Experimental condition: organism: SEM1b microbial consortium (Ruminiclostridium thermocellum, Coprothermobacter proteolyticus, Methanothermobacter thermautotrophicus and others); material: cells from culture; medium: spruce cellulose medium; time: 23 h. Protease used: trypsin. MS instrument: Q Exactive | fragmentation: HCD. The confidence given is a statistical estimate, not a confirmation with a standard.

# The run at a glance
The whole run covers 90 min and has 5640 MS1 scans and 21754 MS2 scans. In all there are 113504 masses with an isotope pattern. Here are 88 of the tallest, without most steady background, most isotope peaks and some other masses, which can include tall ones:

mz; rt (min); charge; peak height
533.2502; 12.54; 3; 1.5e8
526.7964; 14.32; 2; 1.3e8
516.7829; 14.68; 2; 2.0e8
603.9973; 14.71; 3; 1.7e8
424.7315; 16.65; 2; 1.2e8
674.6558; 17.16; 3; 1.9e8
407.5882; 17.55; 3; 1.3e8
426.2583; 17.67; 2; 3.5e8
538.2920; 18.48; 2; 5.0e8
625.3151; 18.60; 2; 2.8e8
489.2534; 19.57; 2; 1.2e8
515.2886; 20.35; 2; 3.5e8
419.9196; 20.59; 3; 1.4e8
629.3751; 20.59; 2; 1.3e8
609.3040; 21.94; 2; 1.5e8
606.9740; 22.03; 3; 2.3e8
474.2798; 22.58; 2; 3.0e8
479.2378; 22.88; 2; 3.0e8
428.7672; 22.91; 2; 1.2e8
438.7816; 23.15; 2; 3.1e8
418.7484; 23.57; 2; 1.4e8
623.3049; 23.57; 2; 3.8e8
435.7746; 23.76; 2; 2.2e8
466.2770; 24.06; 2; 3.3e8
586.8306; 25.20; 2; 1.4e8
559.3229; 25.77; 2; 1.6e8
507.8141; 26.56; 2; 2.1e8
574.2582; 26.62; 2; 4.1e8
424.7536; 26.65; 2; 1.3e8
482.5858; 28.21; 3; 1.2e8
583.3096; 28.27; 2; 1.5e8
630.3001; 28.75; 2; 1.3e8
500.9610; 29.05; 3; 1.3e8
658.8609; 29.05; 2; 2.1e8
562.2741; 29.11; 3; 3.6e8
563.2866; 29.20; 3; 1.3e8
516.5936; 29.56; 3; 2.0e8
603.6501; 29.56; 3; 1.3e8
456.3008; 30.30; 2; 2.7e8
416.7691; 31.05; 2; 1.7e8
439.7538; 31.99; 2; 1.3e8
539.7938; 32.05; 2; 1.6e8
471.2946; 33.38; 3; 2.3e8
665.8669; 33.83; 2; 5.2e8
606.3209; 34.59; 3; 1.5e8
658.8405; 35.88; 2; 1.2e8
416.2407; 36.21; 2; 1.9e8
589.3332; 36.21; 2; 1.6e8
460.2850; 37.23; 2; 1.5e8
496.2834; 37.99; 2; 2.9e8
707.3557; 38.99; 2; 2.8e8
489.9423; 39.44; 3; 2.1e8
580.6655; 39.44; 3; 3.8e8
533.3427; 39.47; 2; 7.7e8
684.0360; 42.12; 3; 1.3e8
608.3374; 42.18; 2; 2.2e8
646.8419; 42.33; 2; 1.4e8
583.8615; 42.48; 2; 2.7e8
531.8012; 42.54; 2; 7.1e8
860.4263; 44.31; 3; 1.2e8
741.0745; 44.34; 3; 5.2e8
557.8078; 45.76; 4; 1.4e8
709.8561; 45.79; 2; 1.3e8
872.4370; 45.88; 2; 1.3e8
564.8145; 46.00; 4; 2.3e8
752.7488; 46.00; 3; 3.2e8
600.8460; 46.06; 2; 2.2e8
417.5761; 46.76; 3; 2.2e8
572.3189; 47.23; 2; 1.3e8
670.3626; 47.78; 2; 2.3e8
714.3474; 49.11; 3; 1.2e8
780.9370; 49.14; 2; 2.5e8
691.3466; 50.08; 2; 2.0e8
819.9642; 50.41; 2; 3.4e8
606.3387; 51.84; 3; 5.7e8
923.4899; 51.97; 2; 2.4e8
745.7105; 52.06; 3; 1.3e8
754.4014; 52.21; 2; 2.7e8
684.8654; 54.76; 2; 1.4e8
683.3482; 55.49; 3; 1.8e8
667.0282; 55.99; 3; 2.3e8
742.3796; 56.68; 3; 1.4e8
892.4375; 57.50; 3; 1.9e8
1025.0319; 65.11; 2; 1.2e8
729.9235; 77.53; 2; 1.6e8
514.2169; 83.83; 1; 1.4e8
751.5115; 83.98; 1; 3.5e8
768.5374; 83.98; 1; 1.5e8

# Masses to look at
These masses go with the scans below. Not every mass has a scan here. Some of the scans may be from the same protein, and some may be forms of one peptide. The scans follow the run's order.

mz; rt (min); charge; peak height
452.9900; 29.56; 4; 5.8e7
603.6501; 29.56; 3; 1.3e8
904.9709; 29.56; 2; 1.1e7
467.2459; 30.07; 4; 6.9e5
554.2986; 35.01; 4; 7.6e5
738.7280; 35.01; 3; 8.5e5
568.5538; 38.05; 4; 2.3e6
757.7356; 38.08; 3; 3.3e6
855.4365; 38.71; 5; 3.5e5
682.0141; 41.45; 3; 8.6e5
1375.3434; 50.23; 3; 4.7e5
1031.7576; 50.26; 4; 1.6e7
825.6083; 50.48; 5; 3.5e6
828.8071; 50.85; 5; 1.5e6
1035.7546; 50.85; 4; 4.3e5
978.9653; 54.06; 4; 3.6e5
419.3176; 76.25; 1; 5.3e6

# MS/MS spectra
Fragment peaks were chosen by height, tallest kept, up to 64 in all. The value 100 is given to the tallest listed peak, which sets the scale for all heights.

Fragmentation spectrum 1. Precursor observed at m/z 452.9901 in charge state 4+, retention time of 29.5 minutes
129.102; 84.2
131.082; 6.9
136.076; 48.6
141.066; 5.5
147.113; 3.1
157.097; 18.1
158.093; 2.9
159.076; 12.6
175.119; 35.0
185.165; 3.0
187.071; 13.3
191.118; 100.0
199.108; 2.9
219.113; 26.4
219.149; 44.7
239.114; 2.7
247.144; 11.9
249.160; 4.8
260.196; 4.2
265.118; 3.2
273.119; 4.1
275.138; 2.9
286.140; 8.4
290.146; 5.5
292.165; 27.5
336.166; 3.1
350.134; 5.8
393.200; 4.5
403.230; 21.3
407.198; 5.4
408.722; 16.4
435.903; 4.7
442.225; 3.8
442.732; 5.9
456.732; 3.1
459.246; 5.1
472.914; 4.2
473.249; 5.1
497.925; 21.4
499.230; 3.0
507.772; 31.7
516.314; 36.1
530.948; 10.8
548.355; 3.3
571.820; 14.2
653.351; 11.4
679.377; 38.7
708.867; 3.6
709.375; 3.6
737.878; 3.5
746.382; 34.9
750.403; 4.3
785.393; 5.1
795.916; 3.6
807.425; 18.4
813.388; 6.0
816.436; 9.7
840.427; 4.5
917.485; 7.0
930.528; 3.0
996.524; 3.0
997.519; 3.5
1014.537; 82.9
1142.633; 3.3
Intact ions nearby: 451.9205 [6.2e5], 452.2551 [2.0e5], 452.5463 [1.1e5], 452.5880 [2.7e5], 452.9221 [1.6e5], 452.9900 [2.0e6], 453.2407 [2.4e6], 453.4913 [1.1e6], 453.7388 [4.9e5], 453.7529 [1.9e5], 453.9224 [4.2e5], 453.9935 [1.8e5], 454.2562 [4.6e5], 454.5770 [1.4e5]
Identified fragments: 175.119 = y1 +R, 290.146 = y2 +D, 403.230 = y3 +L, 516.314 = y4 +L, 679.377 = y5 +Y, 816.436 = y6 +H, 408.722 = y6++, 917.485 = y7 +T, 459.246 = y7++, 1014.537 = y8 +P, 507.772 = y8++, 1142.633 = y9 +K, 571.820 = y9++, 653.351 = y10++ +Y, 435.903 = y10+++, 746.382 = y12++ +GE, 497.925 = y12+++, 795.916 = y13++ +V, 530.948 = y13+++, 219.113 = b2 +AF, 158.093 = y1-NH3, 273.119 = y2-NH3, 996.524 = y8-H2O, 997.519 = y8-NH3, 708.867 = y11-H2O++, 191.118 = a2, 129.102 = int VG-CO, 157.097 = int VG, 159.076 = int GE-CO, 187.071 = int GE, 199.108 = int PT, 219.149 = int FV-CO, 239.114 = int TH, 247.144 = int FV, 286.140 = int VGE, 292.165 = int YK, 336.166 = int PTH, 350.134 = int GEY, 499.230 = int PTHY, 136.076 = Imm-Y, 709.375 = y11-H2O++ isotope
Putative peptide: AFVGEYKPTHYLLDR
Est. probability: 99%
Runners-up: none found

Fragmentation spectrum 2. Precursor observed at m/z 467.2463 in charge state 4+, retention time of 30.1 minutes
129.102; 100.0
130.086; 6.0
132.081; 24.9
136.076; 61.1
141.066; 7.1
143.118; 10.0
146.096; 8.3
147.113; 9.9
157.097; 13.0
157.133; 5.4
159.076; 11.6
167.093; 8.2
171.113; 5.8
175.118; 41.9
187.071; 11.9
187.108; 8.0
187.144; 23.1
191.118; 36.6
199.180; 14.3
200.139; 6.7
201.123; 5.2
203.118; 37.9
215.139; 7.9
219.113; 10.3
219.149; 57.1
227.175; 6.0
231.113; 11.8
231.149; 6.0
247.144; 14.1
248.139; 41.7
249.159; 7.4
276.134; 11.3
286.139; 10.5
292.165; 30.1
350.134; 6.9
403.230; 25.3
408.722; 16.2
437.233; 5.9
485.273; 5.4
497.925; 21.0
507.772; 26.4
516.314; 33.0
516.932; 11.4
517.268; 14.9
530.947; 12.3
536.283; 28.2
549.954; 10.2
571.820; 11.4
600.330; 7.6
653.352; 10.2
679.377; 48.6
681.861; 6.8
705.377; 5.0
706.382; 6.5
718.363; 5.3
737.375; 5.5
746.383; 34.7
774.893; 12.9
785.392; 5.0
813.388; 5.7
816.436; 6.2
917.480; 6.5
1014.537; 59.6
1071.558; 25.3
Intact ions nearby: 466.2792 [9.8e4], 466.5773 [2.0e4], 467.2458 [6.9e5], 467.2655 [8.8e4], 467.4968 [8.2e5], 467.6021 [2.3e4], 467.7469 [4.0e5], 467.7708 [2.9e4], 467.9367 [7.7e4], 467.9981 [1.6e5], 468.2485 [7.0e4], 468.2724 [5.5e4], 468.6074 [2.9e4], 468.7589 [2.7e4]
Compared with scan 1, this peptide measures about 57.02 Da heavier. Recurring here: scan 1's y3, y4, y5, y6, y6++, y7, y8 and y8++. Shifted by that mass, divided by the ion's charge: scan 1's y9++ to 600.330, y10++ to 681.861, y12++ to 774.893, y12+++ to 516.932, y13+++ to 549.954.
Identified fragments: 175.118 = y1 +R, 403.230 = y3 +LD, 516.314 = y4 +L, 679.377 = y5 +Y, 816.436 = y6 +H, 408.722 = y6++, 917.480 = y7 +T, 1014.537 = y8 +P, 507.772 = y8++, 600.330 = y9++ +K(+57.02), 681.861 = y10++ +Y, 746.383 = y11++ +E, 497.925 = y11+++, 774.893 = y12++ +G, 516.932 = y12+++, 549.954 = y13+++ +V, 219.113 = b2 +AF, 737.375 = y11-H2O++, 191.118 = a2, 129.102 = int VG-CO, 157.097 = int VG, 159.076 = int GE-CO, 187.071 = int GE, 199.180 = int LL-CO, 219.149 = int FV-CO, 227.175 = int LL, 247.144 = int FV, 286.139 = int VGE, 350.134 = int GEY, 136.076 = Imm-Y, 517.268 = y12+++ isotope
Putative peptide: AFVGEYK(+57.02)PTHYLLDR
Est. probability: 55%
Runners-up: (+57.02)-AFVGEYKPTHYLLDR (10%); AFVGE(+57.02)YKPTHYLLDR (5%)
The doubt is over which residue is modified.

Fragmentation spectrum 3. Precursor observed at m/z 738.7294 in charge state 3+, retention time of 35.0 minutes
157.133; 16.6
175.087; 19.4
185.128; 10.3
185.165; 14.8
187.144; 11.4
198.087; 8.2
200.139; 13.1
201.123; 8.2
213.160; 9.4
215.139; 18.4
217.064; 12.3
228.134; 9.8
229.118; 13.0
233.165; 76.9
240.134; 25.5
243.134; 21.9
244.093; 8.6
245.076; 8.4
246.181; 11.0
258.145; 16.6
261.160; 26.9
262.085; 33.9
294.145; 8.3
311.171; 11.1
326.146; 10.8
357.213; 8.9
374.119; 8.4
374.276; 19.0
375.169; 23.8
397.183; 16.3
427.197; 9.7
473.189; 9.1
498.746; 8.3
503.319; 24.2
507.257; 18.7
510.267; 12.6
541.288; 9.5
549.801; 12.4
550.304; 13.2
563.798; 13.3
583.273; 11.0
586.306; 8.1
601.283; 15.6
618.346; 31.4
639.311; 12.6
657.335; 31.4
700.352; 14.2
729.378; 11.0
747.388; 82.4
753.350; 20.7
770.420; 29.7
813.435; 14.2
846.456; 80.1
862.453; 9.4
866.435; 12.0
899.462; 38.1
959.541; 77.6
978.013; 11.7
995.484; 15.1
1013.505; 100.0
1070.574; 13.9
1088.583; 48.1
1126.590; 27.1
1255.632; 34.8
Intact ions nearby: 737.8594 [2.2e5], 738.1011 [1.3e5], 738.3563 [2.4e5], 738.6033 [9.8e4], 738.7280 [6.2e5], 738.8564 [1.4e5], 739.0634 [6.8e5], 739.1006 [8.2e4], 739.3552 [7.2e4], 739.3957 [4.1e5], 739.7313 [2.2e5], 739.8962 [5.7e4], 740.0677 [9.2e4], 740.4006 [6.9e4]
Identified fragments: 246.181 = y2 +VK, 374.276 = y3 +K, 503.319 = y4 +E, 618.346 = y5 +D, 747.388 = y6 +E, 846.456 = y7 +V, 959.541 = y8 +L, 1088.583 = y9 +E, 261.160 = b2 +FI, 657.335 = b6, 770.420 = b7 +I, 899.462 = b8 +E, 1013.505 = b9 +N, 507.257 = b9++, 1126.590 = b10 +I, 563.798 = b10++, 1255.632 = b11 +E, 729.378 = y6-H2O, 1070.574 = y9-H2O, 498.746 = b9-NH3++, 233.165 = a2, 157.133 = int AI-CO, 185.128 = int AI, 185.165 = int LV-CO, 187.144 = int IT-CO, 200.139 = int NI-CO, 201.123 = int VE-CO, 213.160 = int LV, 215.139 = int IT, 228.134 = int NI, 229.118 = int VE, 240.134 = int EK-H2O, 243.134 = int IE, 244.093 = int EN, 245.076 = int ED, 258.145 = int EK, 326.146 = int TSH, 357.213 = int EKV, 374.119 = int EDE, 397.183 = int TSHA, 473.189 = int VEDE
Putative peptide: FITSHAIENIELVEDEKVK
Est. probability: 99%
Runners-up: none found

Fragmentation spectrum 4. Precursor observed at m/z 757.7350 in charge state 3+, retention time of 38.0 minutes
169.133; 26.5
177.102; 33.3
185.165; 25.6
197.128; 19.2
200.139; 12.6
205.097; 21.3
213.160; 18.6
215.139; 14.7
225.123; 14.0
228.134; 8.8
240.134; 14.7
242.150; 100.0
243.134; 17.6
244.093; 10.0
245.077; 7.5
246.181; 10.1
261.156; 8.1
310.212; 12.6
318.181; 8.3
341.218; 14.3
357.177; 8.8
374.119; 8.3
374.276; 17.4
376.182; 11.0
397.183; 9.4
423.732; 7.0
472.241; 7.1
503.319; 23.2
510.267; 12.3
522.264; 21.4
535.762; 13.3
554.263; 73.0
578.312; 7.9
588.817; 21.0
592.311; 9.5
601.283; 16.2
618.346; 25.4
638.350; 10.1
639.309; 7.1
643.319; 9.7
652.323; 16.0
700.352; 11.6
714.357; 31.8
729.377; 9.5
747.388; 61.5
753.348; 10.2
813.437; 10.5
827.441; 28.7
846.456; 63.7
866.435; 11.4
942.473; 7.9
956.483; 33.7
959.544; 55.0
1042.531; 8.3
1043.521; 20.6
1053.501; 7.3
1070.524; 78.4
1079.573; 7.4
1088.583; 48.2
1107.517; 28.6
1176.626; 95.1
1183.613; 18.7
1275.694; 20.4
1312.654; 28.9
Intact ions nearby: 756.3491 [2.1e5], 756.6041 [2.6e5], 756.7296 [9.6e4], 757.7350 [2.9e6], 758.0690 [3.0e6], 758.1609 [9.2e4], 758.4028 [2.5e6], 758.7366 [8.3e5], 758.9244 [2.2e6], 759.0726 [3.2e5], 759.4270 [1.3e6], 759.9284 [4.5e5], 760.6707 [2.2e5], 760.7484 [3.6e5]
Against scan 3, the neutral mass is about 57.02 Da heavier. The peaks in common include scan 3's y2, y3, y4, y5, y6, y7, y8 and y9. Moved by the same mass: scan 3's b2 to 318.181 (b3 here), b6 to 714.357 (b7 here), b7 to 827.441 (b8 here), b8 to 956.483 (b9 here), b9 to 1070.524 (b10 here).
Identified fragments: 246.181 = y2 +VK, 374.276 = y3 +K, 503.319 = y4 +E, 618.346 = y5 +D, 747.388 = y6 +E, 846.456 = y7 +V, 423.732 = y7++, 959.544 = y8 +L, 1088.583 = y9 +E, 205.097 = b2 +GF, 318.181 = b3 +I, 643.319 = b6 +TSH, 714.357 = b7 +A, 827.441 = b8 +I, 956.483 = b9 +E, 1070.524 = b10 +N, 535.762 = b10++, 1183.613 = b11 +I, 592.311 = b11++, 1312.654 = b12 +E, 729.377 = y6-H2O, 1053.501 = b10-NH3, 177.102 = a2, 1042.531 = a10, 185.165 = int LV-CO, 197.128 = int IT-H2O, 200.139 = int NI-CO, 213.160 = int LV, 215.139 = int IT, 225.123 = int IE-H2O, 228.134 = int NI, 243.134 = int IE, 244.093 = int EN, 245.077 = int ED, 357.177 = int IEN, 374.119 = int EDE, 397.183 = int TSHA, 472.241 = int DEKV
Putative peptide: GFITSHAIENIELVEDEKVK
Est. probability: 99%
Runners-up: none found

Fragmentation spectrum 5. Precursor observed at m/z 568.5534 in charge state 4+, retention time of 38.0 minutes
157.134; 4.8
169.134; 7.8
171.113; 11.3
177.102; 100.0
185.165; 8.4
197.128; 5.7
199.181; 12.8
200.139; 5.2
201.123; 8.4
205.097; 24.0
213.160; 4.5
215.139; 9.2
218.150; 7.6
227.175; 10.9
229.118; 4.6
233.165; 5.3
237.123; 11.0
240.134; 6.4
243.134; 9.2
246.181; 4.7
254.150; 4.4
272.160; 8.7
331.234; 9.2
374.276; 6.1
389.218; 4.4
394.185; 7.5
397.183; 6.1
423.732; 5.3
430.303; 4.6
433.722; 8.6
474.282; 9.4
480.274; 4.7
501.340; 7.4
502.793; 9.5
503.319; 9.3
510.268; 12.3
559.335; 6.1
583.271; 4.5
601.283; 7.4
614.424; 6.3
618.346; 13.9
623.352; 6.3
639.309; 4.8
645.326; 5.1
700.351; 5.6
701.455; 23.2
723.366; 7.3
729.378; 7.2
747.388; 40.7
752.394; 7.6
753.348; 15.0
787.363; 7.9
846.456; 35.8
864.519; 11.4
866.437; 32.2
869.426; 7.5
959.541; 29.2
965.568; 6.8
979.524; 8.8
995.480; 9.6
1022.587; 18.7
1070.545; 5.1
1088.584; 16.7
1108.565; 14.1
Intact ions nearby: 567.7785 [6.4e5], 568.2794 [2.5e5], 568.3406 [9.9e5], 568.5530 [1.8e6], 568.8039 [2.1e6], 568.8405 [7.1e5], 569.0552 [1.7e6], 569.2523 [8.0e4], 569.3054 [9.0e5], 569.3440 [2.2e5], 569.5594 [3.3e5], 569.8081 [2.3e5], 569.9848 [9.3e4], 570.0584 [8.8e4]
The same neutral mass as scan 4, in a different charge state and at about the same time. The peaks in common include scan 4's y3, y4, y5, y6, y7, y7++, y8 and y9.
Identified fragments: 246.181 = y2 +VK, 374.276 = y3 +K, 503.319 = y4 +E, 618.346 = y5 +D, 747.388 = y6 +E, 846.456 = y7 +V, 423.732 = y7++, 959.541 = y8 +L, 480.274 = y8++, 1088.584 = y9 +E, 205.097 = b2 +GF, 729.378 = y6-H2O, 177.102 = a2, 185.165 = int LV-CO, 197.128 = int IT-H2O, 201.123 = int VE-CO, 213.160 = int LV, 215.139 = int IT, 229.118 = int VE, 243.134 = int IE, 397.183 = int TSHA
Putative peptide: GFITSHAIENIELVEDEKVK
Est. probability: 99%
Runners-up: none found

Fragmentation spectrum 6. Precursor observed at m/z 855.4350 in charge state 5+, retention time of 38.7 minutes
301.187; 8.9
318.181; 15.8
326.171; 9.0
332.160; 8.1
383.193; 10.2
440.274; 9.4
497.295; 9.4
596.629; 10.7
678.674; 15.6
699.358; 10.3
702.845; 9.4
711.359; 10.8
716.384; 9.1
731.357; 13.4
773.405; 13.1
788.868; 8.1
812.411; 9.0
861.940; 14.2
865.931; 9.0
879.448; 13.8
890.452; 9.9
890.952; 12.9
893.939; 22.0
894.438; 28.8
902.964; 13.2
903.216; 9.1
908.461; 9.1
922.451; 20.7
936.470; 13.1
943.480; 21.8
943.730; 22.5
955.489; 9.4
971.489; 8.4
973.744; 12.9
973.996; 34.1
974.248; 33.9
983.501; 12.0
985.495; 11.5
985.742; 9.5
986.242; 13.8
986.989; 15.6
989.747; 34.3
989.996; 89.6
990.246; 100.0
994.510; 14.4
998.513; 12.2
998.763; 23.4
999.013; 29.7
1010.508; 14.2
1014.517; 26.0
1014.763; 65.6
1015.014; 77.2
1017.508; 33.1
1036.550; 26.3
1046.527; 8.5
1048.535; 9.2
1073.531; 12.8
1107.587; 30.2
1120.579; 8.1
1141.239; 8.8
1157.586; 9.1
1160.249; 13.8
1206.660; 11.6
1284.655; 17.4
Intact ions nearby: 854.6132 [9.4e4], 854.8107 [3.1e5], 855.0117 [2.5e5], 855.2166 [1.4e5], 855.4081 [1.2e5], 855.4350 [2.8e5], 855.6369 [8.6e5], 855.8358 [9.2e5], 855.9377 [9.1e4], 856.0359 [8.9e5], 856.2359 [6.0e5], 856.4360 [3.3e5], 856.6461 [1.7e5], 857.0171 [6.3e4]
Identified fragments: 440.274 = y3 +HKR, 716.384 = y5 +FE, 879.448 = y6 +Y, 1073.531 = y7 +H(+57.02), 731.357 = y10++ +LQM(+15.99), 788.868 = y11++ +D, 893.939 = y13++ +PL, 922.451 = y14++ +G, 1120.579 = y18++, 1048.535 = y25+++, 1160.249 = y28+++ +PTH, 318.181 = b3 +AFV, 1017.508 = b17++, 678.674 = b17+++, 699.358 = y5-NH3, 861.940 = y13-CH4SO++, 890.452 = y14-CH4SO++, 1157.586 = b20-NH3++, 890.952 = y14-CH4SO++ isotope, 894.438 = y13++ isotope
Putative peptide: AFVGEYKPTHYLLDRENPISVGPLDLQM(+15.99)H(+57.02)YFEHKR
Est. probability: 25%
Runners-up: AFVGEYKPTHYLLDRENPISVGPLDLQM(+15.99)HYFEHK(+57.02)R (5%); AFVGEYKPTHYLLDRENPISVGPLDLQM(+15.99)HYFEH(+57.02)KR (5%)
The doubt is over which residue is modified.

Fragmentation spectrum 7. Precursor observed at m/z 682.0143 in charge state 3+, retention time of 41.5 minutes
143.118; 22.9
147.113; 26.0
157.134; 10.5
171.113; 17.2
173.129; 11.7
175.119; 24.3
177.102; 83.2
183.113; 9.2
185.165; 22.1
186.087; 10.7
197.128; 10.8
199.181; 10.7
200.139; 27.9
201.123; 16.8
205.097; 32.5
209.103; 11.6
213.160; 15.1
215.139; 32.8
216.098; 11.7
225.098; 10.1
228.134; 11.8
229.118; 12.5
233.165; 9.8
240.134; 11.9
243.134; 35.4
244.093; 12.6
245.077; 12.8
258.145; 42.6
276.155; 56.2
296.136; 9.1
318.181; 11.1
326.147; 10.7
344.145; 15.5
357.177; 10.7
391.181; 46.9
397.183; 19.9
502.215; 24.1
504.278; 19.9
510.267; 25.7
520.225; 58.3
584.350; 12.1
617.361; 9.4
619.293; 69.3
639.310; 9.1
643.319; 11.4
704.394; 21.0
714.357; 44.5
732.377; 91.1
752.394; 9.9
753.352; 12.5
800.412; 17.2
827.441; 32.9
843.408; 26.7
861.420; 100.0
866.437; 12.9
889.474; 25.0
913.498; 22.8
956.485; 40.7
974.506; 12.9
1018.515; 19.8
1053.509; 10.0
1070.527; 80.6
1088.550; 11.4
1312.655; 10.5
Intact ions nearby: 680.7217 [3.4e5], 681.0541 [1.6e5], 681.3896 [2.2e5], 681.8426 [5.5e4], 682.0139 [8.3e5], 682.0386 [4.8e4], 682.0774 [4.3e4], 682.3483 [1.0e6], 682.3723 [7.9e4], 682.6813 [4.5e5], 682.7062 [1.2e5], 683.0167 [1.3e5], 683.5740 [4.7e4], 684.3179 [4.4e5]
Compared with scan 4, this peptide measures about 227.16 Da lighter. The peaks in common include that scan's b2, b3, b6, b7, b8, b9, b10 and b12. Shifted by that mass: that scan's y3 to 147.113 (y1 here), y4 to 276.155 (y2 here), y5 to 391.181 (y3 here), y6 to 520.225 (y4 here), y7 to 619.293 (y5 here).
Identified fragments: 147.113 = y1 +K, 276.155 = y2 +E, 391.181 = y3 +D, 520.225 = y4 +E, 619.293 = y5 +V, 732.377 = y6 +L, 861.420 = y7 +E, 974.506 = y8 +I, 1088.550 = y9 +N, 205.097 = b2 +GF, 318.181 = b3 +I, 643.319 = b6 +TSH, 714.357 = b7 +A, 827.441 = b8 +I, 956.485 = b9 +E, 1070.527 = b10 +N, 1312.655 = b12 +IE, 258.145 = y2-H2O, 502.215 = y4-H2O, 843.408 = y7-H2O, 1053.509 = b10-NH3, 177.102 = a2, 185.165 = int LV-CO, 197.128 = int IT-H2O, 200.139 = int NI-CO, 201.123 = int VE-CO, 209.103 = int HA, 213.160 = int LV, 215.139 = int IT, 216.098 = int EN-CO, 225.098 = int SH, 228.134 = int NI, 229.118 = int VE, 243.134 = int IE, 244.093 = int EN, 245.077 = int ED, 296.136 = int SHA, 326.147 = int TSH, 344.145 = int VED, 357.177 = int IEN, 397.183 = int TSHA
Putative peptide: GFITSHAIENIELVEDEK
Est. probability: 99%
Runners-up: none found

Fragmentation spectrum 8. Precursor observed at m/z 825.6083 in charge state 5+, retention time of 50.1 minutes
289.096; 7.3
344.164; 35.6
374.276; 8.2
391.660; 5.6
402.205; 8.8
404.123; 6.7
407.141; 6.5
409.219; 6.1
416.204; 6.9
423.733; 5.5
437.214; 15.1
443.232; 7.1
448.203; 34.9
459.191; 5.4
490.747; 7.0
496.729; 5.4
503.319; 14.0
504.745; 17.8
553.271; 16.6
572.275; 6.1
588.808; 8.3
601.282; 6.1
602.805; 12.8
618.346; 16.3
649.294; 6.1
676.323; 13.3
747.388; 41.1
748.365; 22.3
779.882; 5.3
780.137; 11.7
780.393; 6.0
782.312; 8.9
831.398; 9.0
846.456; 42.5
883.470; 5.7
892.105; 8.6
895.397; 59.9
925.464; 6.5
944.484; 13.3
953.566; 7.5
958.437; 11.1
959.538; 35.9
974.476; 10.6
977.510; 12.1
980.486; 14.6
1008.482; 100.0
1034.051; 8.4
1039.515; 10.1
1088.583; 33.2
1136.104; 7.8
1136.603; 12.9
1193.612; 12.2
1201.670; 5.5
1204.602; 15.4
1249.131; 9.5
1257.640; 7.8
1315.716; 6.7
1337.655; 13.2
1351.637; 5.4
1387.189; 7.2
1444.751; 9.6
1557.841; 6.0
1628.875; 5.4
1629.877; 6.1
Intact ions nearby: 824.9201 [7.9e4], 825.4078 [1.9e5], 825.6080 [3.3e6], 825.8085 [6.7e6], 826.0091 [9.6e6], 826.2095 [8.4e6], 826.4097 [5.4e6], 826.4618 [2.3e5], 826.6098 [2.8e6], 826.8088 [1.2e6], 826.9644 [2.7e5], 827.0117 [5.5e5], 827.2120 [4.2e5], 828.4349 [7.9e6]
Compared with scan 5, this peptide measures about 1852.82 Da heavier. Shared peaks include that scan's y3, y4, y5, y6, y7, y7++, y8 and y9.
Identified fragments: 374.276 = y3 +KVK, 503.319 = y4 +E, 618.346 = y5 +D, 747.388 = y6 +E, 846.456 = y7 +V, 423.733 = y7++, 959.538 = y8 +L, 1088.583 = y9 +E, 1201.670 = y10 +I, 1315.716 = y11 +N, 1444.751 = y12 +E, 1557.841 = y13 +I, 1628.875 = y14 +A, 883.470 = y15++ +H, 977.510 = y17++ +TS, 1034.051 = y18++ +I, 1136.104 = y20++ +GF, 1193.612 = y21++ +D, 1257.640 = y22++ +Q, 1337.655 = y23++ +C(+57.02), 892.105 = y23+++, 1387.189 = y24++ +V, 1039.515 = y27+++ +PVM(+15.99), 437.214 = b4, 649.294 = b6 +PD, 748.365 = b7 +V, 895.397 = b8 +M(+15.99), 448.203 = b8++, 1008.482 = b9 +L, 504.745 = b9++, 553.271 = b10++ +P, 1204.602 = b11 +V, 602.805 = b11++, 1351.637 = b12 +M(+15.99), 676.323 = b12++, 1249.131 = y22-NH3++, 831.398 = b8-CH4SO, 944.484 = b9-CH4SO, 409.219 = a4, 980.486 = a9, 289.096 = int C(+57.02)Q, 344.164 = int PVM(+15.99), 404.123 = int C(+57.02)QD, 407.141 = int M(+15.99)VC(+57.02), 443.232 = int PVM(+15.99)V, 459.191 = int PDVM(+15.99), 572.275 = int PDVM(+15.99)L, 1136.603 = y20++ isotope, 1629.877 = y14 isotope
Putative peptide: IGEHPDVM(+15.99)LPVM(+15.99)VC(+57.02)QDGFITSHAIENIELVEDEKVK
Est. probability: 99%
Runners-up: none found

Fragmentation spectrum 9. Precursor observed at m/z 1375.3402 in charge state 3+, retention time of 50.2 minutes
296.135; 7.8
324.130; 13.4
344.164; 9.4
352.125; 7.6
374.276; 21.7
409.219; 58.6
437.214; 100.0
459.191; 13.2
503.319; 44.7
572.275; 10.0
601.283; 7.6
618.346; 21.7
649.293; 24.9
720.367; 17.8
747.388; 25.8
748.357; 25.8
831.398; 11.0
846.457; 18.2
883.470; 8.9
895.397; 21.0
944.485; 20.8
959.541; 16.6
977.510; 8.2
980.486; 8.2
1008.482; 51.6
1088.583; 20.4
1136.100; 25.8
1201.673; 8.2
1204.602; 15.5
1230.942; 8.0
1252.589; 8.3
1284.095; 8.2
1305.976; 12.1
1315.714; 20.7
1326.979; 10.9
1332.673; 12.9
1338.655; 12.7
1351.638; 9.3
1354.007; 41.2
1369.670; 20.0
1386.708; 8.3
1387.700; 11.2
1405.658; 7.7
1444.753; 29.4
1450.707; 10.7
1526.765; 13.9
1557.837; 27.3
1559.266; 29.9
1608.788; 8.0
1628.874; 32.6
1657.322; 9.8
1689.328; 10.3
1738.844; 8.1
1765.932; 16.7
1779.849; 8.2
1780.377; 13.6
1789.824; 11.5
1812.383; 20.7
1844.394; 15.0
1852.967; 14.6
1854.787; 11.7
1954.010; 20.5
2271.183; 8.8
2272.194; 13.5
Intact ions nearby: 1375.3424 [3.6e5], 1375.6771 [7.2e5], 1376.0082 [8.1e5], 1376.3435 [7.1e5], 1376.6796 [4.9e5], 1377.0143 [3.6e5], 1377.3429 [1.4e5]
The same neutral mass as scan 8, in a different charge state and at about the same time. Recurring here: that scan's y10, y11, y12, y13, y14, y15++, y17++ and y20++.
Identified fragments: 374.276 = y3 +KVK, 503.319 = y4 +E, 618.346 = y5 +D, 747.388 = y6 +E, 846.457 = y7 +V, 959.541 = y8 +L, 1088.583 = y9 +E, 1201.673 = y10 +I, 1315.714 = y11 +N, 1444.753 = y12 +E, 1557.837 = y13 +I, 1628.874 = y14 +A, 1765.932 = y15 +H, 883.470 = y15++, 1852.967 = y16 +S, 1954.010 = y17 +T, 977.510 = y17++, 2271.183 = y20 +GFI, 1136.100 = y20++, 1844.394 = y32++, 437.214 = b4, 649.293 = b6 +PD, 748.357 = b7 +V, 895.397 = b8 +M(+15.99), 1008.482 = b9 +L, 1204.602 = b11 +PV, 1351.638 = b12 +M(+15.99), 1450.707 = b13 +V, 1284.095 = b23++, 1689.328 = b30++, 831.398 = b8-CH4SO, 944.485 = b9-CH4SO, 1386.708 = b13-CH4SO, 1789.824 = b16-CH4SO, 409.219 = a4, 720.367 = a7, 980.486 = a9, 1354.007 = p-CH4SO+++, 1369.670 = p-NH3+++, 296.135 = int SHA, 324.130 = int GEH, 344.164 = int PVM(+15.99), 459.191 = int PDVM(+15.99), 572.275 = int PDVM(+15.99)L, 2272.194 = y20 isotope
Putative peptide: IGEHPDVM(+15.99)LPVM(+15.99)VC(+57.02)QDGFITSHAIENIELVEDEKVK
Est. probability: 99%
Runners-up: none found

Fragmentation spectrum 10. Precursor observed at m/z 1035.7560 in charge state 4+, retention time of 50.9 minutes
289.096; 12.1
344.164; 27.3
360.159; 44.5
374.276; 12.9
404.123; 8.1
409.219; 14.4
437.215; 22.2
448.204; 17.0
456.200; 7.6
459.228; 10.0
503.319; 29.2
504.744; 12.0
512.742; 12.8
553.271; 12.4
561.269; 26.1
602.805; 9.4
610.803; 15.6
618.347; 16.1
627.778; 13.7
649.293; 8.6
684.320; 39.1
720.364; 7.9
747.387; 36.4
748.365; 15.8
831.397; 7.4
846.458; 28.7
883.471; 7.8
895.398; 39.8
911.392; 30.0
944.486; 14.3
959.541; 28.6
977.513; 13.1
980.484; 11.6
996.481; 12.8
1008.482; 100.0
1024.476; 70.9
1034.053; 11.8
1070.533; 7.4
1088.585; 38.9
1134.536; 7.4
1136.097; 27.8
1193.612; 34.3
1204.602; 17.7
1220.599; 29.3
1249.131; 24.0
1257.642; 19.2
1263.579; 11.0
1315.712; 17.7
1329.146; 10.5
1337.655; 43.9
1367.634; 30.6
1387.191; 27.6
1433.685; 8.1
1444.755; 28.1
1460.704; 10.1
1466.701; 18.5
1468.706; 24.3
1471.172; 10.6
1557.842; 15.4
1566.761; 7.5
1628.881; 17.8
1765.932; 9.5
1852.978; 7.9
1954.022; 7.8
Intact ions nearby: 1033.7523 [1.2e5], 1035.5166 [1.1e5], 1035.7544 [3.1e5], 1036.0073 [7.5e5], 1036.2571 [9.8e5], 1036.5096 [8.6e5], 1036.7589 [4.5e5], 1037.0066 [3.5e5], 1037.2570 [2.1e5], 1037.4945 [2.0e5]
Compared with scan 8, this peptide measures about 15.99 Da heavier. The peaks in common include that scan's y15++, y17++, y18++, y20++, y21++, y22++, y23++ and y24++. Moved by the same mass, divided by the ion's charge: scan 8's b12 to 1367.634, b12++ to 684.320.
Identified fragments: 374.276 = y3 +KVK, 503.319 = y4 +E, 618.347 = y5 +D, 747.387 = y6 +E, 846.458 = y7 +V, 959.541 = y8 +L, 1088.585 = y9 +E, 1315.712 = y11 +NI, 1444.755 = y12 +E, 1557.842 = y13 +I, 1628.881 = y14 +A, 1765.932 = y15 +H, 883.471 = y15++, 1852.978 = y16 +S, 1954.022 = y17 +T, 977.513 = y17++, 1034.053 = y18++ +I, 1136.097 = y20++ +GF, 1193.612 = y21++ +D, 1257.642 = y22++ +Q, 1337.655 = y23++ +C(+57.02), 1387.191 = y24++ +V, 1468.706 = y25++ +M(+31.99), 1566.761 = y27++ +PV, 437.215 = b4, 649.293 = b6 +PD, 748.365 = b7 +V, 895.398 = b8 +M(+15.99), 448.204 = b8++, 1008.482 = b9 +L, 504.744 = b9++, 553.271 = b10++ +P, 1204.602 = b11 +V, 602.805 = b11++, 1367.634 = b12 +M(+31.99), 684.320 = b12++, 1466.701 = b13 +V, 1249.131 = y22-NH3++, 1329.146 = y23-NH3++, 831.397 = b8-CH4SO, 944.486 = b9-CH4SO, 409.219 = a4, 720.364 = a7, 980.484 = a9, 289.096 = int C(+57.02)Q, 360.159 = int PVM(+31.99), 404.123 = int C(+57.02)QD, 459.228 = int PVM(+31.99)V
Putative peptide: IGEHPDVM(+15.99)LPVM(+31.99)VC(+57.02)QDGFITSHAIENIELVEDEKVK
Est. probability: 90%
Runners-up: none found

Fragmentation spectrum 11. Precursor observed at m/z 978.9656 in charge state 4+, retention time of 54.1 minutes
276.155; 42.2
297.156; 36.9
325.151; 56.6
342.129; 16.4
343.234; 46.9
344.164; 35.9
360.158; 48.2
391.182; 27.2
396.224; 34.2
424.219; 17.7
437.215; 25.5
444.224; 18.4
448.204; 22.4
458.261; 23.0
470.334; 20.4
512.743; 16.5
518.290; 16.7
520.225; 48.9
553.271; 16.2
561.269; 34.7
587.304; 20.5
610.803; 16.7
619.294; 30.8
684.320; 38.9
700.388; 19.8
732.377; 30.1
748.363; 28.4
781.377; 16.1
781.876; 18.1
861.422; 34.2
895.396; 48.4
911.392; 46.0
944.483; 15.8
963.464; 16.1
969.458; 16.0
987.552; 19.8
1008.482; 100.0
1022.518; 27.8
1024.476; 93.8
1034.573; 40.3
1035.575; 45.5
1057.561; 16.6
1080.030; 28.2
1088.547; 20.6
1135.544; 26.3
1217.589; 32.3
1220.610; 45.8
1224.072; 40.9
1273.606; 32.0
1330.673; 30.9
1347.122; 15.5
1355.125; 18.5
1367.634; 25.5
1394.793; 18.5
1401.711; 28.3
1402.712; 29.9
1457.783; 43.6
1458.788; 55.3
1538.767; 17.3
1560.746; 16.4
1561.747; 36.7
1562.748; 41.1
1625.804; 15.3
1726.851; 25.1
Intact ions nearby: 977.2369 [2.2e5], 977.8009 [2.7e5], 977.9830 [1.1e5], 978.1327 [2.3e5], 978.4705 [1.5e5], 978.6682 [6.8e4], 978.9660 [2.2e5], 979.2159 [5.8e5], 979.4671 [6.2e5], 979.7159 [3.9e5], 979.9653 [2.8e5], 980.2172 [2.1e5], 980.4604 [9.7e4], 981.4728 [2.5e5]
Relative to scan 10, this peptide measures about 227.16 Da lighter. The peaks in common include scan 10's b4, b7, b12 and b12++. Moved by the same mass: scan 10's y4 to 276.155 (y2 here), y5 to 391.182 (y3 here), y6 to 520.225 (y4 here), y7 to 619.294 (y5 here), y8 to 732.377 (y6 here).
Identified fragments: 276.155 = y2 +EK, 391.182 = y3 +D, 520.225 = y4 +E, 619.294 = y5 +V, 732.377 = y6 +L, 861.422 = y7 +E, 1088.547 = y9 +NI, 1217.589 = y10 +E, 1330.673 = y11 +I, 1401.711 = y12 +A, 1538.767 = y13 +H, 1625.804 = y14 +S, 1726.851 = y15 +T, 1022.518 = y18++ +GFI, 1080.030 = y19++ +D, 1224.072 = y21++ +C(+57.02)Q, 1273.606 = y22++ +V, 1347.122 = y23++ +M(+15.99), 437.215 = b4, 325.151 = b6++ +PD, 748.363 = b7 +V, 911.392 = b8 +M(+31.99), 1024.476 = b9 +L, 512.743 = b9++, 561.269 = b10++ +P, 610.803 = b11++ +V, 1367.634 = b12 +M(+15.99), 684.320 = b12++, 1135.544 = y20-NH3++, 1402.712 = b13-CH4SO, 344.164 = int PVM(+15.99)
Putative peptide: IGEHPDVM(+31.99)LPVM(+15.99)VC(+57.02)QDGFITSHAIENIELVEDEK
Est. probability: 90%
Runners-up: none found

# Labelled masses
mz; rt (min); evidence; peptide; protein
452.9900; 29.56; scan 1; AFVGEYKPTHYLLDR; Pyruvate flavodoxin/ferredoxin oxidoreductase domain protein (A3DI15)
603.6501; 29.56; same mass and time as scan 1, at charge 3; AFVGEYKPTHYLLDR; Pyruvate flavodoxin/ferredoxin oxidoreductase domain protein (A3DI15)
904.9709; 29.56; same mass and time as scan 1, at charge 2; AFVGEYKPTHYLLDR; Pyruvate flavodoxin/ferredoxin oxidoreductase domain protein (A3DI15)
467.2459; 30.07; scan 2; AFVGEYK(+57.02)PTHYLLDR (uncertain); Pyruvate flavodoxin/ferredoxin oxidoreductase domain protein (A3DI15), if the peptide is right
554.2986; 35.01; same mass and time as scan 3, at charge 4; FITSHAIENIELVEDEKVK; Pyruvate flavodoxin/ferredoxin oxidoreductase domain protein (A3DI15)
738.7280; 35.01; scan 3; FITSHAIENIELVEDEKVK; Pyruvate flavodoxin/ferredoxin oxidoreductase domain protein (A3DI15)
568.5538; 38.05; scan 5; GFITSHAIENIELVEDEKVK; Pyruvate flavodoxin/ferredoxin oxidoreductase domain protein (A3DI15)
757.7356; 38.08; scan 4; GFITSHAIENIELVEDEKVK; Pyruvate flavodoxin/ferredoxin oxidoreductase domain protein (A3DI15)
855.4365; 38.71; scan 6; AFVGEYKPTHYLLDRENPISVGPLDLQM(+15.99)H(+57.02)YFEHKR (only a guess); Pyruvate flavodoxin/ferredoxin oxidoreductase domain protein (A3DI15), if the peptide is right
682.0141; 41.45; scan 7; GFITSHAIENIELVEDEK; Pyruvate flavodoxin/ferredoxin oxidoreductase domain protein (A3DI15)
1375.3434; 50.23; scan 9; IGEHPDVM(+15.99)LPVM(+15.99)VC(+57.02)QDGFITSHAIENIELVEDEKVK; Pyruvate flavodoxin/ferredoxin oxidoreductase domain protein (A3DI15)
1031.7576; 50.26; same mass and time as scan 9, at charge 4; IGEHPDVM(+15.99)LPVM(+15.99)VC(+57.02)QDGFITSHAIENIELVEDEKVK; Pyruvate flavodoxin/ferredoxin oxidoreductase domain protein (A3DI15)
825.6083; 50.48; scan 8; IGEHPDVM(+15.99)LPVM(+15.99)VC(+57.02)QDGFITSHAIENIELVEDEKVK; Pyruvate flavodoxin/ferredoxin oxidoreductase domain protein (A3DI15)
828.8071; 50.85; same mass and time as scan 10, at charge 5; IGEHPDVM(+15.99)LPVM(+31.99)VC(+57.02)QDGFITSHAIENIELVEDEKVK; Pyruvate flavodoxin/ferredoxin oxidoreductase domain protein (A3DI15)
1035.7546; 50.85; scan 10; IGEHPDVM(+15.99)LPVM(+31.99)VC(+57.02)QDGFITSHAIENIELVEDEKVK; Pyruvate flavodoxin/ferredoxin oxidoreductase domain protein (A3DI15)
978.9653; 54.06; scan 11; IGEHPDVM(+31.99)LPVM(+15.99)VC(+57.02)QDGFITSHAIENIELVEDEK; Pyruvate flavodoxin/ferredoxin oxidoreductase domain protein (A3DI15)
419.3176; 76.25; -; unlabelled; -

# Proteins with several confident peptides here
- Scans 1, 3, 4, 5, 7, 8, 9, 10 and 11: 6 peptides of Pyruvate flavodoxin/ferredoxin oxidoreductase domain protein (Cthe_2392, A3DI15, Acetivibrio thermocellus). These scans cover residues 153-203 of its 394 residues. Scans 2 and 6 may belong here too.